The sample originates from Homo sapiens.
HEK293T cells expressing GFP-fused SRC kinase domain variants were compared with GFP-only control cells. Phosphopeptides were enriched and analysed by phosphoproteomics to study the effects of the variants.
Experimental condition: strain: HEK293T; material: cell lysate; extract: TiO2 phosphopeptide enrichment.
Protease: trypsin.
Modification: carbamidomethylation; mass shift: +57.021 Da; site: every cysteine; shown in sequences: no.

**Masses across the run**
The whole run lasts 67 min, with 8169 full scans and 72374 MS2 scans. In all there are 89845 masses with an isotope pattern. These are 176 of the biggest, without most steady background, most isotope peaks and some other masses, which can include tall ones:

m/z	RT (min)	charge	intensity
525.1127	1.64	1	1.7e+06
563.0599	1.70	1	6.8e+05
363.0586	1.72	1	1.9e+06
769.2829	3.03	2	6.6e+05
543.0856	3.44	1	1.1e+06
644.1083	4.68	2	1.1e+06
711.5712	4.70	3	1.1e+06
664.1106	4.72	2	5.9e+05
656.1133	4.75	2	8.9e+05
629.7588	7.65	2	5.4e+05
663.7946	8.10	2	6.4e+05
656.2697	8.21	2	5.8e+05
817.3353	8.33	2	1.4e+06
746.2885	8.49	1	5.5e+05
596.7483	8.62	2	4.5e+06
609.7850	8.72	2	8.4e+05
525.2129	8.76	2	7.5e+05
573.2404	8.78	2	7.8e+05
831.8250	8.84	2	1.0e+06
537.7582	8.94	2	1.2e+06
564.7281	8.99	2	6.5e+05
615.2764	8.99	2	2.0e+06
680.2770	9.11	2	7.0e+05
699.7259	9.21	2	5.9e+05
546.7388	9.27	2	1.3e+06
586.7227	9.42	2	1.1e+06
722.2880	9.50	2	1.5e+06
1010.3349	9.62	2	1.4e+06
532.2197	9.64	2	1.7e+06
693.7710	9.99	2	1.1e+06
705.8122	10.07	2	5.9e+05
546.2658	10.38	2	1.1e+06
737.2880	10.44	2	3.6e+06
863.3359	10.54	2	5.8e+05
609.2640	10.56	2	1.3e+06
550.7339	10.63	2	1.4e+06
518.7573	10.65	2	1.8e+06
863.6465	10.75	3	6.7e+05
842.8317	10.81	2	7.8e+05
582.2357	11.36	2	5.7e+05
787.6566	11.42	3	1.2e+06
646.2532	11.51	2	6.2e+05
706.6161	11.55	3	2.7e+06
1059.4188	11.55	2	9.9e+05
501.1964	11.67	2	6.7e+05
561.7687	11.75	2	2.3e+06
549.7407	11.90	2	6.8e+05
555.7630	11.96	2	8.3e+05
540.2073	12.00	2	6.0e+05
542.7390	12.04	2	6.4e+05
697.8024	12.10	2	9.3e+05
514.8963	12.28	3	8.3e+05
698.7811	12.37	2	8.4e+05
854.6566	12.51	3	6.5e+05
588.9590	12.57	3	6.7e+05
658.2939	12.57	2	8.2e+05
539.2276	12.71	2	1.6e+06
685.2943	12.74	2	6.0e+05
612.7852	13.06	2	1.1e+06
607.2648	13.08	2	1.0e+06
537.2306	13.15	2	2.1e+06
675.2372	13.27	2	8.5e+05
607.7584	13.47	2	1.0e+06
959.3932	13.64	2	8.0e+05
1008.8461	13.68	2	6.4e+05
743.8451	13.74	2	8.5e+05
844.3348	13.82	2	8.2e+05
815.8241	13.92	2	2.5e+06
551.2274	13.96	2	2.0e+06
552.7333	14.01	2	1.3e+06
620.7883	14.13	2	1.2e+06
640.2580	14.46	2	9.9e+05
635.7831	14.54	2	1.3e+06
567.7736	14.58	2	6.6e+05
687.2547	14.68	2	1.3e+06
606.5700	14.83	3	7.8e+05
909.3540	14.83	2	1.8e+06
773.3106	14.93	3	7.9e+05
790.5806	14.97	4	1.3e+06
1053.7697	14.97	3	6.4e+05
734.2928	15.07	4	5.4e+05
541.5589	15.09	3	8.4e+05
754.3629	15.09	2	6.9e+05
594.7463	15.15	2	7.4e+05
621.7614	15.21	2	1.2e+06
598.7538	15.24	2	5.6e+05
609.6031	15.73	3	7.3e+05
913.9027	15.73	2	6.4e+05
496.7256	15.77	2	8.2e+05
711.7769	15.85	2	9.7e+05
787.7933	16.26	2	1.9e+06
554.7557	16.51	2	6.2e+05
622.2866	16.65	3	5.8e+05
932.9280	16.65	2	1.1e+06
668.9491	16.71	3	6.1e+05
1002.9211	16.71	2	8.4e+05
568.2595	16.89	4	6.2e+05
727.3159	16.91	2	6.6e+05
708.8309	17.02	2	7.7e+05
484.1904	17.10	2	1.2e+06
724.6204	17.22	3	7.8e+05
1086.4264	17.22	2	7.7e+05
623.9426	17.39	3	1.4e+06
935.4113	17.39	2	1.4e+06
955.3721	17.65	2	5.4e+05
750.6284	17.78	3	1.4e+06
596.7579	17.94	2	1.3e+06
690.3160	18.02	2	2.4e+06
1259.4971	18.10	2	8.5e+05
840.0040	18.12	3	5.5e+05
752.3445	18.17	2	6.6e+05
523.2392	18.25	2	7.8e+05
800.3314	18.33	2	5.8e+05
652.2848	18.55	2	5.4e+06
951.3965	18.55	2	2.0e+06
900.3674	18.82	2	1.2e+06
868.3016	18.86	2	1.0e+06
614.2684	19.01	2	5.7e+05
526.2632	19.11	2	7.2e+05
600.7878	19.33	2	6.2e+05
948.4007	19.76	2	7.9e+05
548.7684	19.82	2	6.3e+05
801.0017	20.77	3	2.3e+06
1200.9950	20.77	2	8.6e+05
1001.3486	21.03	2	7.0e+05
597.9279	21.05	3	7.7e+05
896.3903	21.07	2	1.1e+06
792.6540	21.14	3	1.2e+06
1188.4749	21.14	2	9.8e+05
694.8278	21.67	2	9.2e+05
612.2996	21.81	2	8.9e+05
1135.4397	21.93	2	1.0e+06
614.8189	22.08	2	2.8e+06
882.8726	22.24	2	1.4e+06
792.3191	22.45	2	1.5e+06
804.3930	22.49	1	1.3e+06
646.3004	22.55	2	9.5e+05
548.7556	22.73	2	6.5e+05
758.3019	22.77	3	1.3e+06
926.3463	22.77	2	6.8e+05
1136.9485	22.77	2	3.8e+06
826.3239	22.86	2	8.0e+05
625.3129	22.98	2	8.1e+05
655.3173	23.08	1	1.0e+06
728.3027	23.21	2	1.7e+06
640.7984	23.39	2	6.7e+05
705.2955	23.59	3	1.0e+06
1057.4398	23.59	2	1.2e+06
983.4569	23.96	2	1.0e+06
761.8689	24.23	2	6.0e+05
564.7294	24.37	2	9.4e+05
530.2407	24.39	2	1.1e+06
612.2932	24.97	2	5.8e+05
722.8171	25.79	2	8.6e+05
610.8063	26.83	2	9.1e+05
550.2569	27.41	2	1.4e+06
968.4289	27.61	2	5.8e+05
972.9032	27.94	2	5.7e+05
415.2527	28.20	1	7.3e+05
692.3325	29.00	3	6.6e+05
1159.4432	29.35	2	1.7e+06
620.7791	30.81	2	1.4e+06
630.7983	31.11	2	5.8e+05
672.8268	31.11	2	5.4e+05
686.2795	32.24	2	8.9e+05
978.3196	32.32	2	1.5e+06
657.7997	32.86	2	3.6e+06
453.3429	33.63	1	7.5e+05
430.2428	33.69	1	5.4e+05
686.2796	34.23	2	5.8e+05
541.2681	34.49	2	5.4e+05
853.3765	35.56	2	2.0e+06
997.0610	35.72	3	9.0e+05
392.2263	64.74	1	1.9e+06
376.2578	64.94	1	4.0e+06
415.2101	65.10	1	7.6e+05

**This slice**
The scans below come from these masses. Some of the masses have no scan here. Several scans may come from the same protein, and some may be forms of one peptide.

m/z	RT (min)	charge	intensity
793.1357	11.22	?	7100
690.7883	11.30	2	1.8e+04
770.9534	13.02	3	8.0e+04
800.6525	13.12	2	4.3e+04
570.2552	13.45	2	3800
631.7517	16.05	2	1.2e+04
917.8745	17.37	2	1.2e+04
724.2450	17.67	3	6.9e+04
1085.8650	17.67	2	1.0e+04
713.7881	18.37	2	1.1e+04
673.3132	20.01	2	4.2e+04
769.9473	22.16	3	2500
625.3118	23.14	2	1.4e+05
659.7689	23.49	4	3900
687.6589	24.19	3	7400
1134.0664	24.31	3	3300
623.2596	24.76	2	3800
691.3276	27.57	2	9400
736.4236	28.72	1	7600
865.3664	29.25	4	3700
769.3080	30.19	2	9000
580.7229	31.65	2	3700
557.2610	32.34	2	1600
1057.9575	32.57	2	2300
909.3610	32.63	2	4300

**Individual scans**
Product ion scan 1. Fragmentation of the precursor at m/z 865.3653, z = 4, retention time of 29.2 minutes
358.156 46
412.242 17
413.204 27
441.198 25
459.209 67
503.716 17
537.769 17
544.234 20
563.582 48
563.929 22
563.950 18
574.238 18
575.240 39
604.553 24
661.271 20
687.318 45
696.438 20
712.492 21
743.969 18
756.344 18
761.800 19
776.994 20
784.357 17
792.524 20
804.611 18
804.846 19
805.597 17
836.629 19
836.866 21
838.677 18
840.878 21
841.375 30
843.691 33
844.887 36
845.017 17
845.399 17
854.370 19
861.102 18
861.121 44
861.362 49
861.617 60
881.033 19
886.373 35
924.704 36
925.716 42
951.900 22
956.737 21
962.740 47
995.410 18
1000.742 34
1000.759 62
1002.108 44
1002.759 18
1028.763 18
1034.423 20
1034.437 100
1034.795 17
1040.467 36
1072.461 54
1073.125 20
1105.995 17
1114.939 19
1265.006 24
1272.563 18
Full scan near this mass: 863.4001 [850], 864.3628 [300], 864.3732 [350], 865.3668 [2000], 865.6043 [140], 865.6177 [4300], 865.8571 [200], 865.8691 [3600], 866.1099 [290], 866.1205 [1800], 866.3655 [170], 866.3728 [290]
Peptide: DELTDLDQSNVTEET(ph)PEGEEHHPVADTENK 45%; DELTDLDQS(ph)NVTEETPEGEEHHPVADTENK 25%; DELTDLDQSNVT(ph)EETPEGEEHHPVADTENK 20%
From: a variant or close relative of SERPINE1 mRNA-binding protein 1 (SERBP1, Q8NC51)
Explained peaks under the best match: 1034.437 (y27+++); 459.209 (b4); 1000.759 (y26+++); 563.582 (y15+++); 358.156 (b3); 687.318 (b6); 844.887 (y15++); 924.704 (y24+++); 886.373 (y23+++); 843.691 (y22+++); 441.198 (b4-H2O); 1265.006 (y22++); 840.878 (precursor-H3PO4++++); 1114.939 (y19++); 574.238 (b5); 861.102 (precursor-NH3++++)

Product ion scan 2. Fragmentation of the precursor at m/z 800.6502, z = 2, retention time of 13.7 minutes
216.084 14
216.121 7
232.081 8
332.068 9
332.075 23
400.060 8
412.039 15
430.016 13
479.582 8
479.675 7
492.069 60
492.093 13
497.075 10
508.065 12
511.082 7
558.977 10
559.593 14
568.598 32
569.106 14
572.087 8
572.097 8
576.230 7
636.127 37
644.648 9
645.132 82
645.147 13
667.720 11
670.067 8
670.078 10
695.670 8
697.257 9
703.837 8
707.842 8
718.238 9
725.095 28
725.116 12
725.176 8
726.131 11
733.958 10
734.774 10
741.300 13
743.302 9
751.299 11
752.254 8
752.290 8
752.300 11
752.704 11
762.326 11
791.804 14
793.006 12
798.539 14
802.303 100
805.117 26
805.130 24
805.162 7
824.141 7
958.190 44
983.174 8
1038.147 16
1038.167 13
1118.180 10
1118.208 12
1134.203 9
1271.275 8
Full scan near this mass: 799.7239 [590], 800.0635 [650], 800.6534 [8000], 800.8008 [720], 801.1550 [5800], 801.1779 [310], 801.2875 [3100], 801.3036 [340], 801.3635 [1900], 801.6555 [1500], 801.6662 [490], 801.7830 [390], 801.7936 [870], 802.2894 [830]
Peptide: unidentified

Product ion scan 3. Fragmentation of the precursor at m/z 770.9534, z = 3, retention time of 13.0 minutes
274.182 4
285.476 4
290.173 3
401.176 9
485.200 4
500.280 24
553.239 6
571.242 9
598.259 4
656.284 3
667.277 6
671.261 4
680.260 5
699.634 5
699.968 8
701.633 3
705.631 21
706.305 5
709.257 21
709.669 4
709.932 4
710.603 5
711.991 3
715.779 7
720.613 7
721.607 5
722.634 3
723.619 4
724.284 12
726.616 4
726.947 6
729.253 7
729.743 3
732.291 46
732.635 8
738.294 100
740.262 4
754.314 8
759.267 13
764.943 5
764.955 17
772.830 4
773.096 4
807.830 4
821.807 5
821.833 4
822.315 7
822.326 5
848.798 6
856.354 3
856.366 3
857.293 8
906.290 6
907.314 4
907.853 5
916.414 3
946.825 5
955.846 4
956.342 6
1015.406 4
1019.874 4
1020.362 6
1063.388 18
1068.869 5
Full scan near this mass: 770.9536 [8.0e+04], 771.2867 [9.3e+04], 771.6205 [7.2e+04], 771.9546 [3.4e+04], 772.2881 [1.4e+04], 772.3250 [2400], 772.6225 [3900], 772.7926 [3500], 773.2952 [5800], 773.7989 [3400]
Peptide: ERDTS(ph)PDKGELVS(ph)DEEEDT 50%
From: TBC1 domain family member 2B (TBC1D2B, Q9UPU7), if the peptide is right
Explained peaks: 738.294 (precursor-H3PO4+++); 764.955 (precursor-H2O+++); 571.242 (b5-H3PO4); 401.176 (b3); 715.779 (y12++); 956.342 (y16++ iso1); 946.825 (y16-H2O++); 955.846 (y16++); 485.200 (b4-NH3); 821.833 (y14++); 772.830 (y14-H3PO4++)

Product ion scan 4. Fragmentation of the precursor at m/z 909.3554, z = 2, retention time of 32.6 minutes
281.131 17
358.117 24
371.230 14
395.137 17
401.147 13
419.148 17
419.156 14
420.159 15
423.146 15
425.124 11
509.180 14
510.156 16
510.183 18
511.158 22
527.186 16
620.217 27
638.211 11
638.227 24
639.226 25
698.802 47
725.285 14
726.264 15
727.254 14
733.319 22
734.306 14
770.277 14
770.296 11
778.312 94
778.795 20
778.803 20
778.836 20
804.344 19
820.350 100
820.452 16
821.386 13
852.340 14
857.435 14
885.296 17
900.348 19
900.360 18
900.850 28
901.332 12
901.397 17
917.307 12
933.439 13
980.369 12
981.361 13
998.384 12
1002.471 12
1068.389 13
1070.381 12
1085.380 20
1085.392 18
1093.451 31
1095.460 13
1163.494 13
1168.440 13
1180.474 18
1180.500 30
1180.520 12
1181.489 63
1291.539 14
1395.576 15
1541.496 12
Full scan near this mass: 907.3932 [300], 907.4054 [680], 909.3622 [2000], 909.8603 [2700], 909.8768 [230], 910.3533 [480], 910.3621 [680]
Peptide: DFCSQSCLSTY(ph)ELK 99%
From: Zinc finger MYM-type protein 4 (ZMYM4, Q5VZL5)
Explained peaks: 820.350 (y6); 778.312 (y12++); 1093.451 (y8); 1180.500 (y9); 900.850 (precursor-NH3++); 620.217 (b5-H2O); 638.227 (b5); 733.319 (y5); 1085.392 (b9); 900.360 (precursor-H2O++); 395.137 (a3); 885.296 (b7); 510.156 (b4); 1395.576 (y11); 1291.539 (y10-NH3); 371.230 (y3-H2O); 981.361 (b8-NH3); 933.439 (y7); 1068.389 (b9-NH3); 1168.440 (b10-H2O); 1541.496 (b12-NH3); 980.369 (b8-H2O); 998.384 (b8)

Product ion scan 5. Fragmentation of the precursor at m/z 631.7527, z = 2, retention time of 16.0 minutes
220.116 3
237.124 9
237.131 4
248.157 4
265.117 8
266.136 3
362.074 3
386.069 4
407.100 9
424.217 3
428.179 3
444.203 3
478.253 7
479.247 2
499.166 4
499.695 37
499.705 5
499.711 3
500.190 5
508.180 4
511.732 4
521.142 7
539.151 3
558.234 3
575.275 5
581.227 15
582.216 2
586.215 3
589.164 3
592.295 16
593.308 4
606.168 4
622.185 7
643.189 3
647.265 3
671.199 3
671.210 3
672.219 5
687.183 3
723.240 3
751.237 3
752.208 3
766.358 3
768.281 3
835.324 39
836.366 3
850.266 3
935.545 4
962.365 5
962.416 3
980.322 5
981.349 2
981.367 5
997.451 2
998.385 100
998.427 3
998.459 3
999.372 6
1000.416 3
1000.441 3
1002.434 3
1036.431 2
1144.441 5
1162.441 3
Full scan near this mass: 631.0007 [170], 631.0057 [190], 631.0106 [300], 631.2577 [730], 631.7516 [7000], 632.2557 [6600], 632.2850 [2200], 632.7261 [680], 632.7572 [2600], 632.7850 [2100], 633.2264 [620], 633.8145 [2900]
Peptide: TYYY(ph)NTETK 99%
From: Pre-mRNA-processing factor 40 homolog A (PRPF40A, O75400)
Explained peaks: 998.385 (y7); 835.324 (y6); 499.695 (y7++); 592.295 (y5); 581.227 (y8++); 237.124 (a2); 407.100 (int(YY(ph))); 265.117 (b2); 622.185 (int(YY(ph)NT)); 521.142 (int(YY(ph)N)); 478.253 (y4); 981.367 (y7-NH3); 248.157 (y2); 671.210 (b4); 428.179 (b3)

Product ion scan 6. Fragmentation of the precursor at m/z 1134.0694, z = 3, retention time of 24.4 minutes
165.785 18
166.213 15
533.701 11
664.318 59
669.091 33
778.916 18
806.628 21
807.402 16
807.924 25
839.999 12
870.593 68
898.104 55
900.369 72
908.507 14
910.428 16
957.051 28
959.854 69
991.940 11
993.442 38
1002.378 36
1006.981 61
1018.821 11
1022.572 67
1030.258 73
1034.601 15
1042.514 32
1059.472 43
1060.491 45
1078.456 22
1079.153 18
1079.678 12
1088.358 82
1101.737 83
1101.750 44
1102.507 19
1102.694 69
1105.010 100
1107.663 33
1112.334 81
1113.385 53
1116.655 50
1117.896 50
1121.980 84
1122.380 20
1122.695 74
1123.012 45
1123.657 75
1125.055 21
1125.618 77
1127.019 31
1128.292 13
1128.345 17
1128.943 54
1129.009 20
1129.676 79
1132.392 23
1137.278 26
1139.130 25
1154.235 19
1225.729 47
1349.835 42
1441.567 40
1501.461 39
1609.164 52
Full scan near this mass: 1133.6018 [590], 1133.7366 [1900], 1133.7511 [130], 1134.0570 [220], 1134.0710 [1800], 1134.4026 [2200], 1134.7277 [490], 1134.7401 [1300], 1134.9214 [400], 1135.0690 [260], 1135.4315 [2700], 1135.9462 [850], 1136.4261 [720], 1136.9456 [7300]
Peptide: unidentified

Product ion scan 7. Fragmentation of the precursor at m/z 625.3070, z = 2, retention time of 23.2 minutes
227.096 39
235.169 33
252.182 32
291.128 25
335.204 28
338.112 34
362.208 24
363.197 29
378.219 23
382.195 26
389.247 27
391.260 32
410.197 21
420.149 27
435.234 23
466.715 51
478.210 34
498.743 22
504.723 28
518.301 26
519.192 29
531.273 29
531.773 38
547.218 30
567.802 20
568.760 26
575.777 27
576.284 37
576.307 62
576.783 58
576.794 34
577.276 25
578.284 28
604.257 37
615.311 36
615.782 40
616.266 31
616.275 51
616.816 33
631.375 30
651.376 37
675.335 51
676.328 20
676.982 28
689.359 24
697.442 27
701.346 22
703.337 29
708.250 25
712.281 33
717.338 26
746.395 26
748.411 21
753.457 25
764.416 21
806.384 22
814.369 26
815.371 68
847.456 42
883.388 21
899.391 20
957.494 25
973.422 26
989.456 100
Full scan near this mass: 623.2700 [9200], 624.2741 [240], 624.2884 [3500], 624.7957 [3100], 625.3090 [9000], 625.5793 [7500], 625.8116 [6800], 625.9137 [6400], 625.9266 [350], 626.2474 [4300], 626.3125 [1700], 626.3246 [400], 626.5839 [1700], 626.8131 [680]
Peptide: LFGQESGPSAEK 80%
From: FUN14 domain-containing protein 2 (FUNDC2, Q9BWH2), if the peptide is right
Explained peaks: 989.456 (y10); 466.715 (y9++); 675.335 (y7); 531.273 (y5); 568.760 (y11++)

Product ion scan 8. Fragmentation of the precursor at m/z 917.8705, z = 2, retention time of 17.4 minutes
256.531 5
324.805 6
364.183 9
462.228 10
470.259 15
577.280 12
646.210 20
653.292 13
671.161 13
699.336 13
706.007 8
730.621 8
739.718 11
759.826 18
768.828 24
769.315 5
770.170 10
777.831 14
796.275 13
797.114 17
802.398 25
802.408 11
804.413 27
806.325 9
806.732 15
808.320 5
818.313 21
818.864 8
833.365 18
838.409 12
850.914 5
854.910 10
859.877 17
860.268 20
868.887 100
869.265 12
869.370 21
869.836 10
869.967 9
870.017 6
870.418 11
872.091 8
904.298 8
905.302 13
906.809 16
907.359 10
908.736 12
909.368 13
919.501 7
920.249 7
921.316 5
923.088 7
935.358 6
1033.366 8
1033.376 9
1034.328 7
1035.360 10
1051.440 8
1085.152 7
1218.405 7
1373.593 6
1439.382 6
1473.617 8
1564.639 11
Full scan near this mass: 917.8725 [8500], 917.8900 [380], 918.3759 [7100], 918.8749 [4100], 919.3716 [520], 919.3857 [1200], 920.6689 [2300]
Peptide: TVYS(ph)DEEEPKDESAR 70%; T(ph)VYSDEEEPKDESAR 15%
From: Membrane-associated progesterone receptor component 1 (PGRMC1, O00264)
Explained peaks under the best match: 868.887 (precursor-H3PO4++); 768.828 (y13-H3PO4++); 646.210 (b5); 909.368 (precursor-NH3++); 802.408 (y7); 462.228 (y4); 364.183 (b3); 806.325 (b7-H3PO4); 904.298 (b7); 1373.593 (y12-H3PO4); 935.358 (b8-H3PO4)

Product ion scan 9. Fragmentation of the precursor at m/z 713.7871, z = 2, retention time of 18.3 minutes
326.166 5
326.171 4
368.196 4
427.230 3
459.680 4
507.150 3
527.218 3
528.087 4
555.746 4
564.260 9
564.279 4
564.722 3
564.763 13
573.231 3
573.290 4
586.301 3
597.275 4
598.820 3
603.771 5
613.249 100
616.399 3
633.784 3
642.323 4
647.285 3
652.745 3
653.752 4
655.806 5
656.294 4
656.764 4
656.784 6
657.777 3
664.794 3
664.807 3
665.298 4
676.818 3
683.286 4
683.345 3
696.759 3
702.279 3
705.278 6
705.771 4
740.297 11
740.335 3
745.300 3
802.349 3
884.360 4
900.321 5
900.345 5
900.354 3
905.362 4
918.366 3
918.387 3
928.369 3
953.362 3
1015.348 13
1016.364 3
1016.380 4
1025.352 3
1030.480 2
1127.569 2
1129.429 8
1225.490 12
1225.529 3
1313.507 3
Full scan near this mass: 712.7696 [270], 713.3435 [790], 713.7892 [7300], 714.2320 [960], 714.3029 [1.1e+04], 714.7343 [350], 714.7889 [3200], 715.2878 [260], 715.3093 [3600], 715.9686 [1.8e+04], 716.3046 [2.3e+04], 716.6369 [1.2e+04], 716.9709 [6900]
Peptide: NSPLDCGSAS(ph)PNK 90%; NSPLDCGS(ph)ASPNK 10%
From: Ankyrin repeat domain-containing protein 17 (ANKRD17, O75179)
Explained peaks under the best match: 613.249 (y11++); 1015.348 (y9); 1225.490 (y11); 740.297 (y7); 564.260 (y11-H3PO4++); 705.278 (precursor-NH3++); 900.321 (y8); 326.171 (int(PLD)); 665.298 (precursor-H3PO4++ iso1); 656.764 (y12++); 642.323 (y7-H3PO4); 884.360 (b9-H2O); 802.349 (y8-H3PO4); 664.794 (precursor-H3PO4++); 564.722 (y10++); 427.230 (y4-H3PO4)

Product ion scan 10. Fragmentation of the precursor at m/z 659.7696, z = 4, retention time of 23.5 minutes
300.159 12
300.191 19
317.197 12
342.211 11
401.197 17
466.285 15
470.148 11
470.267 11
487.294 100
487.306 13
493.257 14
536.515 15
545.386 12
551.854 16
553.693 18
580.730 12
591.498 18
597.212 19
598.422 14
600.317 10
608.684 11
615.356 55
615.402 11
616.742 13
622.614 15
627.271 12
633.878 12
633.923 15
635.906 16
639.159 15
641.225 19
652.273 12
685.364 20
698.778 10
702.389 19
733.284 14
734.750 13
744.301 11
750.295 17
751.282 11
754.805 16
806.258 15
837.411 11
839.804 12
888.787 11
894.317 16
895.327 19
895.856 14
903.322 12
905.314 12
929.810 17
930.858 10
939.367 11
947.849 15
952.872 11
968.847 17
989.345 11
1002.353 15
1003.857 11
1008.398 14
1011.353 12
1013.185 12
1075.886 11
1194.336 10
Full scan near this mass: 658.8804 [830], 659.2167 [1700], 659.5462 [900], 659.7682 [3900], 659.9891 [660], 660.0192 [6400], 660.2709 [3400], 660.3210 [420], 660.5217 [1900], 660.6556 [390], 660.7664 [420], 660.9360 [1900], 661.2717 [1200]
Peptide: unidentified

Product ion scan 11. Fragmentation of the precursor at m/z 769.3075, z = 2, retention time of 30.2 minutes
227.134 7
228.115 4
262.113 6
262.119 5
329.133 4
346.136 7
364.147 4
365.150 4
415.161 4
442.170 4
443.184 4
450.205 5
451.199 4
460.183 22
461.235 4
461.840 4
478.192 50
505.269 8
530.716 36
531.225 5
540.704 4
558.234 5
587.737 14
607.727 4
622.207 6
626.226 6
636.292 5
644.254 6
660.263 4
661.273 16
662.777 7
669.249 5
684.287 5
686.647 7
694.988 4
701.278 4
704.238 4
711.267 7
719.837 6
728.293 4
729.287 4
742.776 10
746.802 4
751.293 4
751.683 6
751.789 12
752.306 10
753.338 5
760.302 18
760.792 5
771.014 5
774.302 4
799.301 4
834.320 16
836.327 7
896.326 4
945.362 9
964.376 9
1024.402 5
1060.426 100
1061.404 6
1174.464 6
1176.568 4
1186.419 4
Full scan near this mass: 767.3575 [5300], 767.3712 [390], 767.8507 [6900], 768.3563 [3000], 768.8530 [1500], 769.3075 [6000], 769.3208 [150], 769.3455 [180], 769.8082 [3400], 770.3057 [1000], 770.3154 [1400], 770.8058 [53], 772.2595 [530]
Peptide: ESFNPESY(ph)ELDK 90%
From: Selenide, water dikinase 1 (SEPHS1, P49903)
Explained peaks: 1060.426 (y8); 478.192 (b4); 530.716 (y8++); 460.183 (b4-H2O); 760.302 (precursor-H2O++); 834.320 (y6); 661.273 (y10++); 587.737 (y9++); 945.362 (y7-H2O); 346.136 (b3-H2O); 1174.464 (y9); 760.792 (precursor-NH3++); 262.119 (int(FN)); 729.287 (y5-H2O); 364.147 (b3); 774.302 (b7-NH3)

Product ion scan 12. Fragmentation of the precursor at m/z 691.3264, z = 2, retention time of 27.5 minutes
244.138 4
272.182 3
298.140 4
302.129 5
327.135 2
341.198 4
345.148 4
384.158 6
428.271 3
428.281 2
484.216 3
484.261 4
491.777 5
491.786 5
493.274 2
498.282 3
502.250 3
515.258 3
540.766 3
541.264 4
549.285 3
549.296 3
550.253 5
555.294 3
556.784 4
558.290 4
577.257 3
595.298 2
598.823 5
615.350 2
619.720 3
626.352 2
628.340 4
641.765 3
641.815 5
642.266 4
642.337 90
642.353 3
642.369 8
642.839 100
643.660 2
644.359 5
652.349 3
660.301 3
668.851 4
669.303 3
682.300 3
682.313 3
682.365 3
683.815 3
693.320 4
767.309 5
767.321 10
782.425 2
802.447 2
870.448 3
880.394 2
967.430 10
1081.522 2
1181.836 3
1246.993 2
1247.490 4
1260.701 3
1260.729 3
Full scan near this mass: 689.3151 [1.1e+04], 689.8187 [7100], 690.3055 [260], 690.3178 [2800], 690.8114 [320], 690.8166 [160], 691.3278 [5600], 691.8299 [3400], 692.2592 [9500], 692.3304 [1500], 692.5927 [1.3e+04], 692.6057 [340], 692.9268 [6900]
Peptide: SVDISLGDS(ph)PRR 99%
From: Pleckstrin homology domain-containing family A member 7 (PLEKHA7, Q6IQ23)
Explained peaks: 642.839 (precursor-H3PO4++ iso1); 642.337 (precursor-H3PO4++); 967.430 (y8); 767.321 (y6); 384.158 (y6++); 598.823 (y11-H3PO4++); 302.129 (b3); 491.777 (y9-H3PO4++); 541.264 (y9++ iso1); 549.285 (y10-H3PO4++); 577.257 (y4-H2O); 428.271 (y3); 540.766 (y9++); 484.216 (y8++); 682.313 (precursor-H2O++); 502.250 (b5); 880.394 (y7); 782.425 (y7-H3PO4)

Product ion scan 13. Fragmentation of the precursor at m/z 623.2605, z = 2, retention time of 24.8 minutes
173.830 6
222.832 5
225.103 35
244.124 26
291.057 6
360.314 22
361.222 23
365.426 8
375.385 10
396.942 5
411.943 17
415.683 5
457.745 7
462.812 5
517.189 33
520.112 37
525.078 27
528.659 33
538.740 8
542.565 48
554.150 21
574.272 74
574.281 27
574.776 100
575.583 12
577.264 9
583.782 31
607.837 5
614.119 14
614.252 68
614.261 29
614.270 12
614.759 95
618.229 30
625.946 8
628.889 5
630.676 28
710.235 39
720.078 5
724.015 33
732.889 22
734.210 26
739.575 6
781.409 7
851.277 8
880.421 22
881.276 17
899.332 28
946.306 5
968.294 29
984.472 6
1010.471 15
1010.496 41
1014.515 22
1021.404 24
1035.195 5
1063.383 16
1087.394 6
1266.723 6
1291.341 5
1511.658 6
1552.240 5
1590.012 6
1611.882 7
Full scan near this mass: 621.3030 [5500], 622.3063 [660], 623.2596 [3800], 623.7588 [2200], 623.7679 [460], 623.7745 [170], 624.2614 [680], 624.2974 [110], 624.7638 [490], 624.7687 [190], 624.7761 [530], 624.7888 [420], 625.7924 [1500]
Peptide: HSS(ph)SGDTFSLK 25%; HSSS(ph)GDTFSLK 20%; HS(ph)SSGDTFSLK 15%
From: Nephrocystin-3 (NPHP3, Q7Z494), if the peptide is right
Explained peaks under the best match: 574.776 (precursor-H3PO4++ iso1); 614.759 (precursor-NH3++); 574.272 (precursor-H3PO4++); 614.252 (precursor-H2O++); 225.103 (b2); 734.210 (b7-H2O); 1021.404 (y9); 881.276 (b8-H2O); 1010.471 (y10-H3PO4)

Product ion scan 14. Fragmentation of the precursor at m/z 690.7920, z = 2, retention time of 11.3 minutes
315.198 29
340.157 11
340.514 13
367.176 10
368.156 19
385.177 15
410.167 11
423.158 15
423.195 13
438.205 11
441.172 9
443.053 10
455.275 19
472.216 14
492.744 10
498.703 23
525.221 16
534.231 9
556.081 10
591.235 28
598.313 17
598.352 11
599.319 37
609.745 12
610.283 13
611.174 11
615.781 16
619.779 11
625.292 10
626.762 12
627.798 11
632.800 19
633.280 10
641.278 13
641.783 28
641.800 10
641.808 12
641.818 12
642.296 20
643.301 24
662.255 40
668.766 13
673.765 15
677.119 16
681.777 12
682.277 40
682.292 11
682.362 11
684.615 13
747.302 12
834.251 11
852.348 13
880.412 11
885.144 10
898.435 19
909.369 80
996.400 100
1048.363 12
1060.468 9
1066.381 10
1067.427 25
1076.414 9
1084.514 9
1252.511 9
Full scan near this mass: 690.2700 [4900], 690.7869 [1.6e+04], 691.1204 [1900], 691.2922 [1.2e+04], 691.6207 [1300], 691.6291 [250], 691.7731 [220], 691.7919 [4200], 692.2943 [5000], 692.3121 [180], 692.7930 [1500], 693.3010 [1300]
Peptide: GAANASGSS(ph)PDAPAK 90%; GAANASGS(ph)SPDAPAK 10%
From: Triple functional domain protein (TRIO, O75962)
Explained peaks under the best match: 996.400 (y10); 909.369 (y9); 682.277 (precursor-NH3++); 315.198 (y3); 591.235 (y12++); 1067.427 (y11); 498.703 (y10++); 898.435 (y10-H3PO4); 368.156 (b5-NH3); 598.313 (y6); 525.221 (y11-H2O++); 385.177 (b5); 472.216 (b6); 852.348 (y8); 747.302 (y7-H2O); 1048.363 (b12-H2O); 681.777 (precursor-H2O++); 641.808 (precursor-H3PO4++); 626.762 (y13++); 1066.381 (b12); 367.176 (b5-H2O); 1252.511 (y13); 534.231 (y11++)

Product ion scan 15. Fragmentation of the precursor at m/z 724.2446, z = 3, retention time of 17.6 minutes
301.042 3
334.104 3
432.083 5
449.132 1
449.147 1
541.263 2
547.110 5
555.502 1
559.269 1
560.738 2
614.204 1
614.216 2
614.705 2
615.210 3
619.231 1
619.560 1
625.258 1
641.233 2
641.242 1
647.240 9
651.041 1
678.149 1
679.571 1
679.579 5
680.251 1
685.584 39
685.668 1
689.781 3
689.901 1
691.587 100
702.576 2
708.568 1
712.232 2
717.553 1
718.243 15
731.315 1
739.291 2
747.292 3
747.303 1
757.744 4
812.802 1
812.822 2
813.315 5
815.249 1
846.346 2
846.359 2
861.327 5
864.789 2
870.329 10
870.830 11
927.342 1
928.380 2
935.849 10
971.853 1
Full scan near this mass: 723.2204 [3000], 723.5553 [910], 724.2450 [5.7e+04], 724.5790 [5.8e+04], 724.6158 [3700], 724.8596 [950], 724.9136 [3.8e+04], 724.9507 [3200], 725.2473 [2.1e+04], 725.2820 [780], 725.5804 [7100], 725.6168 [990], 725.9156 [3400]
Peptide: ESKVN(deam)GDDHHEEDMDMS(ph)D 90%
From: Serine/arginine-rich splicing factor 11 (SRSF11, Q05519)
Explained peaks: 691.587 (precursor-H3PO4+++); 718.243 (precursor-H2O+++); 870.830 (b15++ iso1); 935.849 (b16++); 870.329 (b15++); 547.110 (y4); 432.083 (y3); 861.327 (b15-H2O++); 757.744 (y13-H3PO4++); 334.104 (y3-H3PO4); 747.292 (b13++); 301.042 (y2); 689.781 (b12++); 812.822 (b14++); 864.789 (y15-H3PO4++); 846.346 (b8); 614.705 (y10-H3PO4++ iso1); 541.263 (b5-H2O); 560.738 (b10++); 927.342 (b16-NH3++); 678.149 (y5); 449.132 (y4-H3PO4); 614.204 (y10-H3PO4++); 815.249 (y14-H3PO4++); 559.269 (b5); 625.258 (b11++); 731.315 (b7)

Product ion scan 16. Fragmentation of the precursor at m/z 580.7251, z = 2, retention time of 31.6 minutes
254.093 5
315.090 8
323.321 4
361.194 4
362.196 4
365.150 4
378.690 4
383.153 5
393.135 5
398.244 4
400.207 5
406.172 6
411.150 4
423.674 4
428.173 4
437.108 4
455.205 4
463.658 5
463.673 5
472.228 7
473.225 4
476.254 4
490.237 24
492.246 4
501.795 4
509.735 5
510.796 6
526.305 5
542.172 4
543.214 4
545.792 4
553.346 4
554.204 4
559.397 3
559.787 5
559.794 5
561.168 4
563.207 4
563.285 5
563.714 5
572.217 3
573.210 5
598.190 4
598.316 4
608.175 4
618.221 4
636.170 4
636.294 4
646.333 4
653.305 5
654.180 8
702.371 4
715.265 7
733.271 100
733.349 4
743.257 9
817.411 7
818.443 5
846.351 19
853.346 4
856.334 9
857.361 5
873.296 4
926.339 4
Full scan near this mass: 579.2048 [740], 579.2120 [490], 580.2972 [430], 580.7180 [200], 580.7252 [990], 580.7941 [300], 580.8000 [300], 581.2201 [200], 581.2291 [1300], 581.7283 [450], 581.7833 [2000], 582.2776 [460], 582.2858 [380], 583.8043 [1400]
Peptide: YYTPT(ph)IS(ph)R 25%; YYT(ph)PTIS(ph)R 25%
From: Proteasome subunit beta type-2 (PSMB2, P49721), if the peptide is right
Explained peaks under the best match: 733.271 (y5); 715.265 (y5-H2O); 428.173 (b3); 455.205 (y3); 572.217 (precursor-NH3++)

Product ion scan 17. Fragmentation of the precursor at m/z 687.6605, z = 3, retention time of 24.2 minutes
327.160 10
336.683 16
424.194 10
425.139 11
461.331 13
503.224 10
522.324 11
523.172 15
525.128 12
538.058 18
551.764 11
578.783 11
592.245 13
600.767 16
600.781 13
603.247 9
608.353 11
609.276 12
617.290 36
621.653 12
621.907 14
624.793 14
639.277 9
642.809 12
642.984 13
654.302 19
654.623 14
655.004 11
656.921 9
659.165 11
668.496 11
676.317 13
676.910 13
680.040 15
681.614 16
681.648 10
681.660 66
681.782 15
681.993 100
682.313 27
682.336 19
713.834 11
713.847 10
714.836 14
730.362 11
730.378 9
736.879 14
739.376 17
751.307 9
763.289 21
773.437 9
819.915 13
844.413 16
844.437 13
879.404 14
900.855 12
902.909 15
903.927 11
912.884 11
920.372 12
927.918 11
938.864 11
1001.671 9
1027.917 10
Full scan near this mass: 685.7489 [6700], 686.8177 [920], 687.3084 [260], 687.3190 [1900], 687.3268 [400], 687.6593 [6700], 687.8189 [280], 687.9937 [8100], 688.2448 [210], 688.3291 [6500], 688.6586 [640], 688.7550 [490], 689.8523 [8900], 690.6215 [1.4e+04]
Peptide: EKS(ph)PVREPVDNLSPEER 90%
From: Probable RNA-binding protein 23 (RBM23, Q86U06)
Explained peaks: 681.993 (precursor-NH3+++); 681.660 (precursor-H2O+++); 617.290 (y5); 600.767 (b10-NH3++); 844.413 (y7); 879.404 (b15++); 609.276 (b10++); 642.809 (y11++); 551.764 (b9++); 425.139 (b3); 655.004 (precursor-H3PO4+++); 713.834 (b12-H2O++); 327.160 (b3-H3PO4); 730.378 (y6); 603.247 (b5-H2O)

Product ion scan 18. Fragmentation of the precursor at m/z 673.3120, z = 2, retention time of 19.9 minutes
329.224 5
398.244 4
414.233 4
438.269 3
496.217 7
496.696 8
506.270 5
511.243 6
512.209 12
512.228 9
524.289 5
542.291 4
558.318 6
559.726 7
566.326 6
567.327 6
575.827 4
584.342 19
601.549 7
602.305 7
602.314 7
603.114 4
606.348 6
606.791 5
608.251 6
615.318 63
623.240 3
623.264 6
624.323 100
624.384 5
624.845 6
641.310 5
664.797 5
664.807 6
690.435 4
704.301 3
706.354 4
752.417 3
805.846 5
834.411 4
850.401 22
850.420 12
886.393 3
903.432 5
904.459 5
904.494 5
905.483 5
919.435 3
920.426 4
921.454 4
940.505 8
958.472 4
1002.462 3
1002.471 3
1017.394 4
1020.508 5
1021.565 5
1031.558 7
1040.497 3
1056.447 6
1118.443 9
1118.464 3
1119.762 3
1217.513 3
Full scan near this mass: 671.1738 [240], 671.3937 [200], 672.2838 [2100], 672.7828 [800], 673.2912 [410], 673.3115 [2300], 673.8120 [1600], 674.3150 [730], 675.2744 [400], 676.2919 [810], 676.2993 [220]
Peptide: KVTS(ph)PLQS(ph)PTK 70%; KVTS(ph)PLQSPT(ph)K 30%
From: Pleckstrin homology domain-containing family A member 7 (PLEKHA7, Q6IQ23)
Explained peaks under the best match: 624.323 (precursor-H3PO4++); 850.401 (y7); 512.209 (y4); 1118.443 (y9); 496.217 (b4); 559.726 (y9++); 903.432 (b8-H3PO4); 664.797 (precursor-NH3++); 329.224 (b3); 834.411 (b7); 414.233 (y4-H3PO4); 706.354 (b6); 398.244 (b4-H3PO4); 542.291 (y5-H3PO4); 1017.394 (y8); 704.301 (int(PLQS(ph)PT)); 752.417 (y7-H3PO4); 1217.513 (y10); 919.435 (y8-H3PO4); 623.240 (y5-NH3)

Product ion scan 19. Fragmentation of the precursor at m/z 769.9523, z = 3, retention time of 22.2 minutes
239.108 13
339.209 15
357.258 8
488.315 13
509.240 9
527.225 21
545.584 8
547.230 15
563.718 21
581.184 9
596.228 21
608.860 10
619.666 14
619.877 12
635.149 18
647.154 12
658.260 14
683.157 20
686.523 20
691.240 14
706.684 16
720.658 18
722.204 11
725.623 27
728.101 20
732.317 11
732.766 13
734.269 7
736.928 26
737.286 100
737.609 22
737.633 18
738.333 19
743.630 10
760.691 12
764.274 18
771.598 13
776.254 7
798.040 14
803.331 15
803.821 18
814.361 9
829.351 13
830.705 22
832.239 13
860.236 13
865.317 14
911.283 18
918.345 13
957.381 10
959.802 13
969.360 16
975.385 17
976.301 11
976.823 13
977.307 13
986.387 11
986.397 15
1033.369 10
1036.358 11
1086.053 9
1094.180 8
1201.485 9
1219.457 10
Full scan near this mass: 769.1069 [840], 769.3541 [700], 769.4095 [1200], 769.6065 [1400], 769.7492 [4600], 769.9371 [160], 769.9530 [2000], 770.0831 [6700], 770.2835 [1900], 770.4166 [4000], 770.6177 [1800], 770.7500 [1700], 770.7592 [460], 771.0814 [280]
Peptide: THHCS(ph)EEKEDEDY(ph)MPIK 65%; T(ph)HHCSEEKEDEDY(ph)MPIK 25%
From: Peptidyl-prolyl cis-trans isomerase-like 4 (PPIL4, Q8WUA2)
Explained peaks under the best match: 737.286 (precursor-H3PO4+++); 764.274 (precursor-NH3+++); 975.385 (y7); 803.331 (y12++); 832.239 (b6); 976.301 (b14++); 986.387 (y15-H3PO4++); 1219.457 (y9); 957.381 (y7-H2O); 734.269 (b6-H3PO4)

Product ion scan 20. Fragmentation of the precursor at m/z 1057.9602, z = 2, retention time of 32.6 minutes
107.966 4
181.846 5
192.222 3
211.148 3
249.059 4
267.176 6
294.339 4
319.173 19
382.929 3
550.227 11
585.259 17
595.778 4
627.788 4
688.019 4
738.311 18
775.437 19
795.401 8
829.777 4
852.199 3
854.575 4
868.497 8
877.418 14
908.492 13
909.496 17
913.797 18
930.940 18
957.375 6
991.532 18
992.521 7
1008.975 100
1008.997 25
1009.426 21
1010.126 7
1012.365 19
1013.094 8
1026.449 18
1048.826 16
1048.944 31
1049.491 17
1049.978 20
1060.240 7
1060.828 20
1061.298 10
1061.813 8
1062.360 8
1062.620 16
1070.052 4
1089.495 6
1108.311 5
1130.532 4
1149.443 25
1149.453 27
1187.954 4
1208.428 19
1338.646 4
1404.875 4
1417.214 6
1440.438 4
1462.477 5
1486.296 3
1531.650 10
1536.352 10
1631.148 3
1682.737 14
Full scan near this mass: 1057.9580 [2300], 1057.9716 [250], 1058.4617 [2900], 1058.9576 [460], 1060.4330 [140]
Peptide: SPSGGAAGPLLT(ph)PSQS(ph)LDGSR 35%; SPSGGAAGPLLT(ph)PS(ph)QSLDGSR 20%; S(ph)PSGGAAGPLLTPS(ph)QSLDGSR 10%; S(ph)PSGGAAGPLLTPSQS(ph)LDGSR 10%
From: BTB/POZ domain-containing protein KCTD12 (KCTD12, Q96CX2), if the peptide is right
Explained peaks under the best match: 1008.975 (precursor-H3PO4++); 1048.944 (precursor-H2O++); 319.173 (y3); 991.532 (b12-H3PO4); 585.259 (b8); 908.492 (b11); 795.401 (b10); 1089.495 (b12)

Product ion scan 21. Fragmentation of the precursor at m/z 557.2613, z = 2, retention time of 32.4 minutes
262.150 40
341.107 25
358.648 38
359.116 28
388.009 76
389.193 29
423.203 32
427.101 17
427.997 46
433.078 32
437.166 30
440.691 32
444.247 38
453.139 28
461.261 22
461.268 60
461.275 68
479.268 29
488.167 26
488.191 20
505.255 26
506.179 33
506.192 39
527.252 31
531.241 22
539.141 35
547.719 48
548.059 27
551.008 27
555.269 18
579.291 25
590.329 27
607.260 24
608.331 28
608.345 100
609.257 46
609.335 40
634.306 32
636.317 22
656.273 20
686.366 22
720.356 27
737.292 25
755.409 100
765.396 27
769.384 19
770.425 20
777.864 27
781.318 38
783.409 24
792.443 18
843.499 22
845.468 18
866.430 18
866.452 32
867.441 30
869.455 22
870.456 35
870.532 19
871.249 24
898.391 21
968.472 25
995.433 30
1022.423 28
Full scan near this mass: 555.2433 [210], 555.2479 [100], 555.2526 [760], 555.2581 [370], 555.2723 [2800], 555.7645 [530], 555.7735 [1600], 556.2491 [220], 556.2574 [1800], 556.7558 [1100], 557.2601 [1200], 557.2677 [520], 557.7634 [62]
Peptide: EDNFFQVSK 99%
From: Riboflavin kinase (RFK, Q969G6)
Explained peaks: 755.409 (y6); 608.345 (y5); 461.268 (y4); 506.192 (b4); 444.247 (y4-NH3); 781.318 (b6); 423.203 (int(FFQ)); 359.116 (b3); 590.329 (y5-H2O); 341.107 (b3-H2O); 869.455 (y7)

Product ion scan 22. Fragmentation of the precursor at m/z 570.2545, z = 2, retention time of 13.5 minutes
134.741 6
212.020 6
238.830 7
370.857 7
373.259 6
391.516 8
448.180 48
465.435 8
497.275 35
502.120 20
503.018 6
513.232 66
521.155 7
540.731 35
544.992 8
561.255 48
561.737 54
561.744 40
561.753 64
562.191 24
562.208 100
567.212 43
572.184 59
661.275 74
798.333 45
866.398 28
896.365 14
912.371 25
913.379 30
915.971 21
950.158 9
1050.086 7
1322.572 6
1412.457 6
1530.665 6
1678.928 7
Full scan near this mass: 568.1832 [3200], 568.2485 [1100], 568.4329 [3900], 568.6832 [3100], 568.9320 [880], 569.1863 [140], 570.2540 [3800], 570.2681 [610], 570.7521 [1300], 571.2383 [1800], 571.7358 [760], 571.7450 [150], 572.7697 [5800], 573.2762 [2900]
Peptide: NLNHVSY(ph)GR 99%
From: Glutamate dehydrogenase 1, mitochondrial (GLUD1, P00367) (or a close relative)
Explained peaks: 562.208 (y4); 661.275 (y5); 513.232 (y8++); 561.753 (precursor-H2O++ iso1); 561.737 (precursor-NH3++); 561.255 (precursor-H2O++); 448.180 (y7-NH3++); 798.333 (y6); 912.371 (y7)

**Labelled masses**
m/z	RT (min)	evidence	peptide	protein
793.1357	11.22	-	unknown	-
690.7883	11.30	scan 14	GAANASGSS(ph)PDAPAK (site uncertain)	TRIO
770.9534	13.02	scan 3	ERDTS(ph)PDKGELVS(ph)DEEEDT (uncertain)	TBC1D2B, if the peptide is right
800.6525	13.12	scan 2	unknown	-
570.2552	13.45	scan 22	NLNHVSY(ph)GR	GLUD1 (or a close relative)
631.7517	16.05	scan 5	TYYY(ph)NTETK	PRPF40A
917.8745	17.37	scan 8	TVYS(ph)DEEEPKDESAR (site uncertain)	PGRMC1
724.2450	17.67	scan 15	ESKVN(deam)GDDHHEEDMDMS(ph)D	SRSF11
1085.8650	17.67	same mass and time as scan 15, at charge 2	ESKVN(deam)GDDHHEEDMDMS(ph)D	SRSF11
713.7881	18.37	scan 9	NSPLDCGSAS(ph)PNK (site uncertain)	ANKRD17
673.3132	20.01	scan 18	KVTS(ph)PLQS(ph)PTK (site uncertain)	PLEKHA7
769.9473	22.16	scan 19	THHCS(ph)EEKEDEDY(ph)MPIK (site uncertain)	PPIL4
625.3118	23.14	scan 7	LFGQESGPSAEK (uncertain)	FUNDC2, if the peptide is right
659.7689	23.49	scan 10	unknown	-
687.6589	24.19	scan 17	EKS(ph)PVREPVDNLSPEER	RBM23
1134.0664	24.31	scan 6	unknown	-
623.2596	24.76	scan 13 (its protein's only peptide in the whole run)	HSS(ph)SGDTFSLK (only a guess)	NPHP3, if the peptide is right (rests on one peptide)
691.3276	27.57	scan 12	SVDISLGDS(ph)PRR	PLEKHA7
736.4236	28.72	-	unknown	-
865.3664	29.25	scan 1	DELTDLDQSNVTEET(ph)PEGEEHHPVADTENK (site uncertain)	a variant or close relative of SERBP1
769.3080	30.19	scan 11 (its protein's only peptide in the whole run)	ESFNPESY(ph)ELDK	SEPHS1 (rests on one peptide)
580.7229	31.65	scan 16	YYTPT(ph)IS(ph)R (only a guess)	PSMB2, if the peptide is right
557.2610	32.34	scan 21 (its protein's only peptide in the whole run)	EDNFFQVSK	RFK (rests on one peptide)
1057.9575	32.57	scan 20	SPSGGAAGPLLT(ph)PSQS(ph)LDGSR (only a guess)	KCTD12, if the peptide is right
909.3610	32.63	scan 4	DFCSQSCLSTY(ph)ELK	ZMYM4

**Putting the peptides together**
- Scans 12 and 18: 2 peptides of Pleckstrin homology domain-containing family A member 7 (PLEKHA7, Q6IQ23). These scans cover residues 604-615 and 900-910 of its 1121 residues.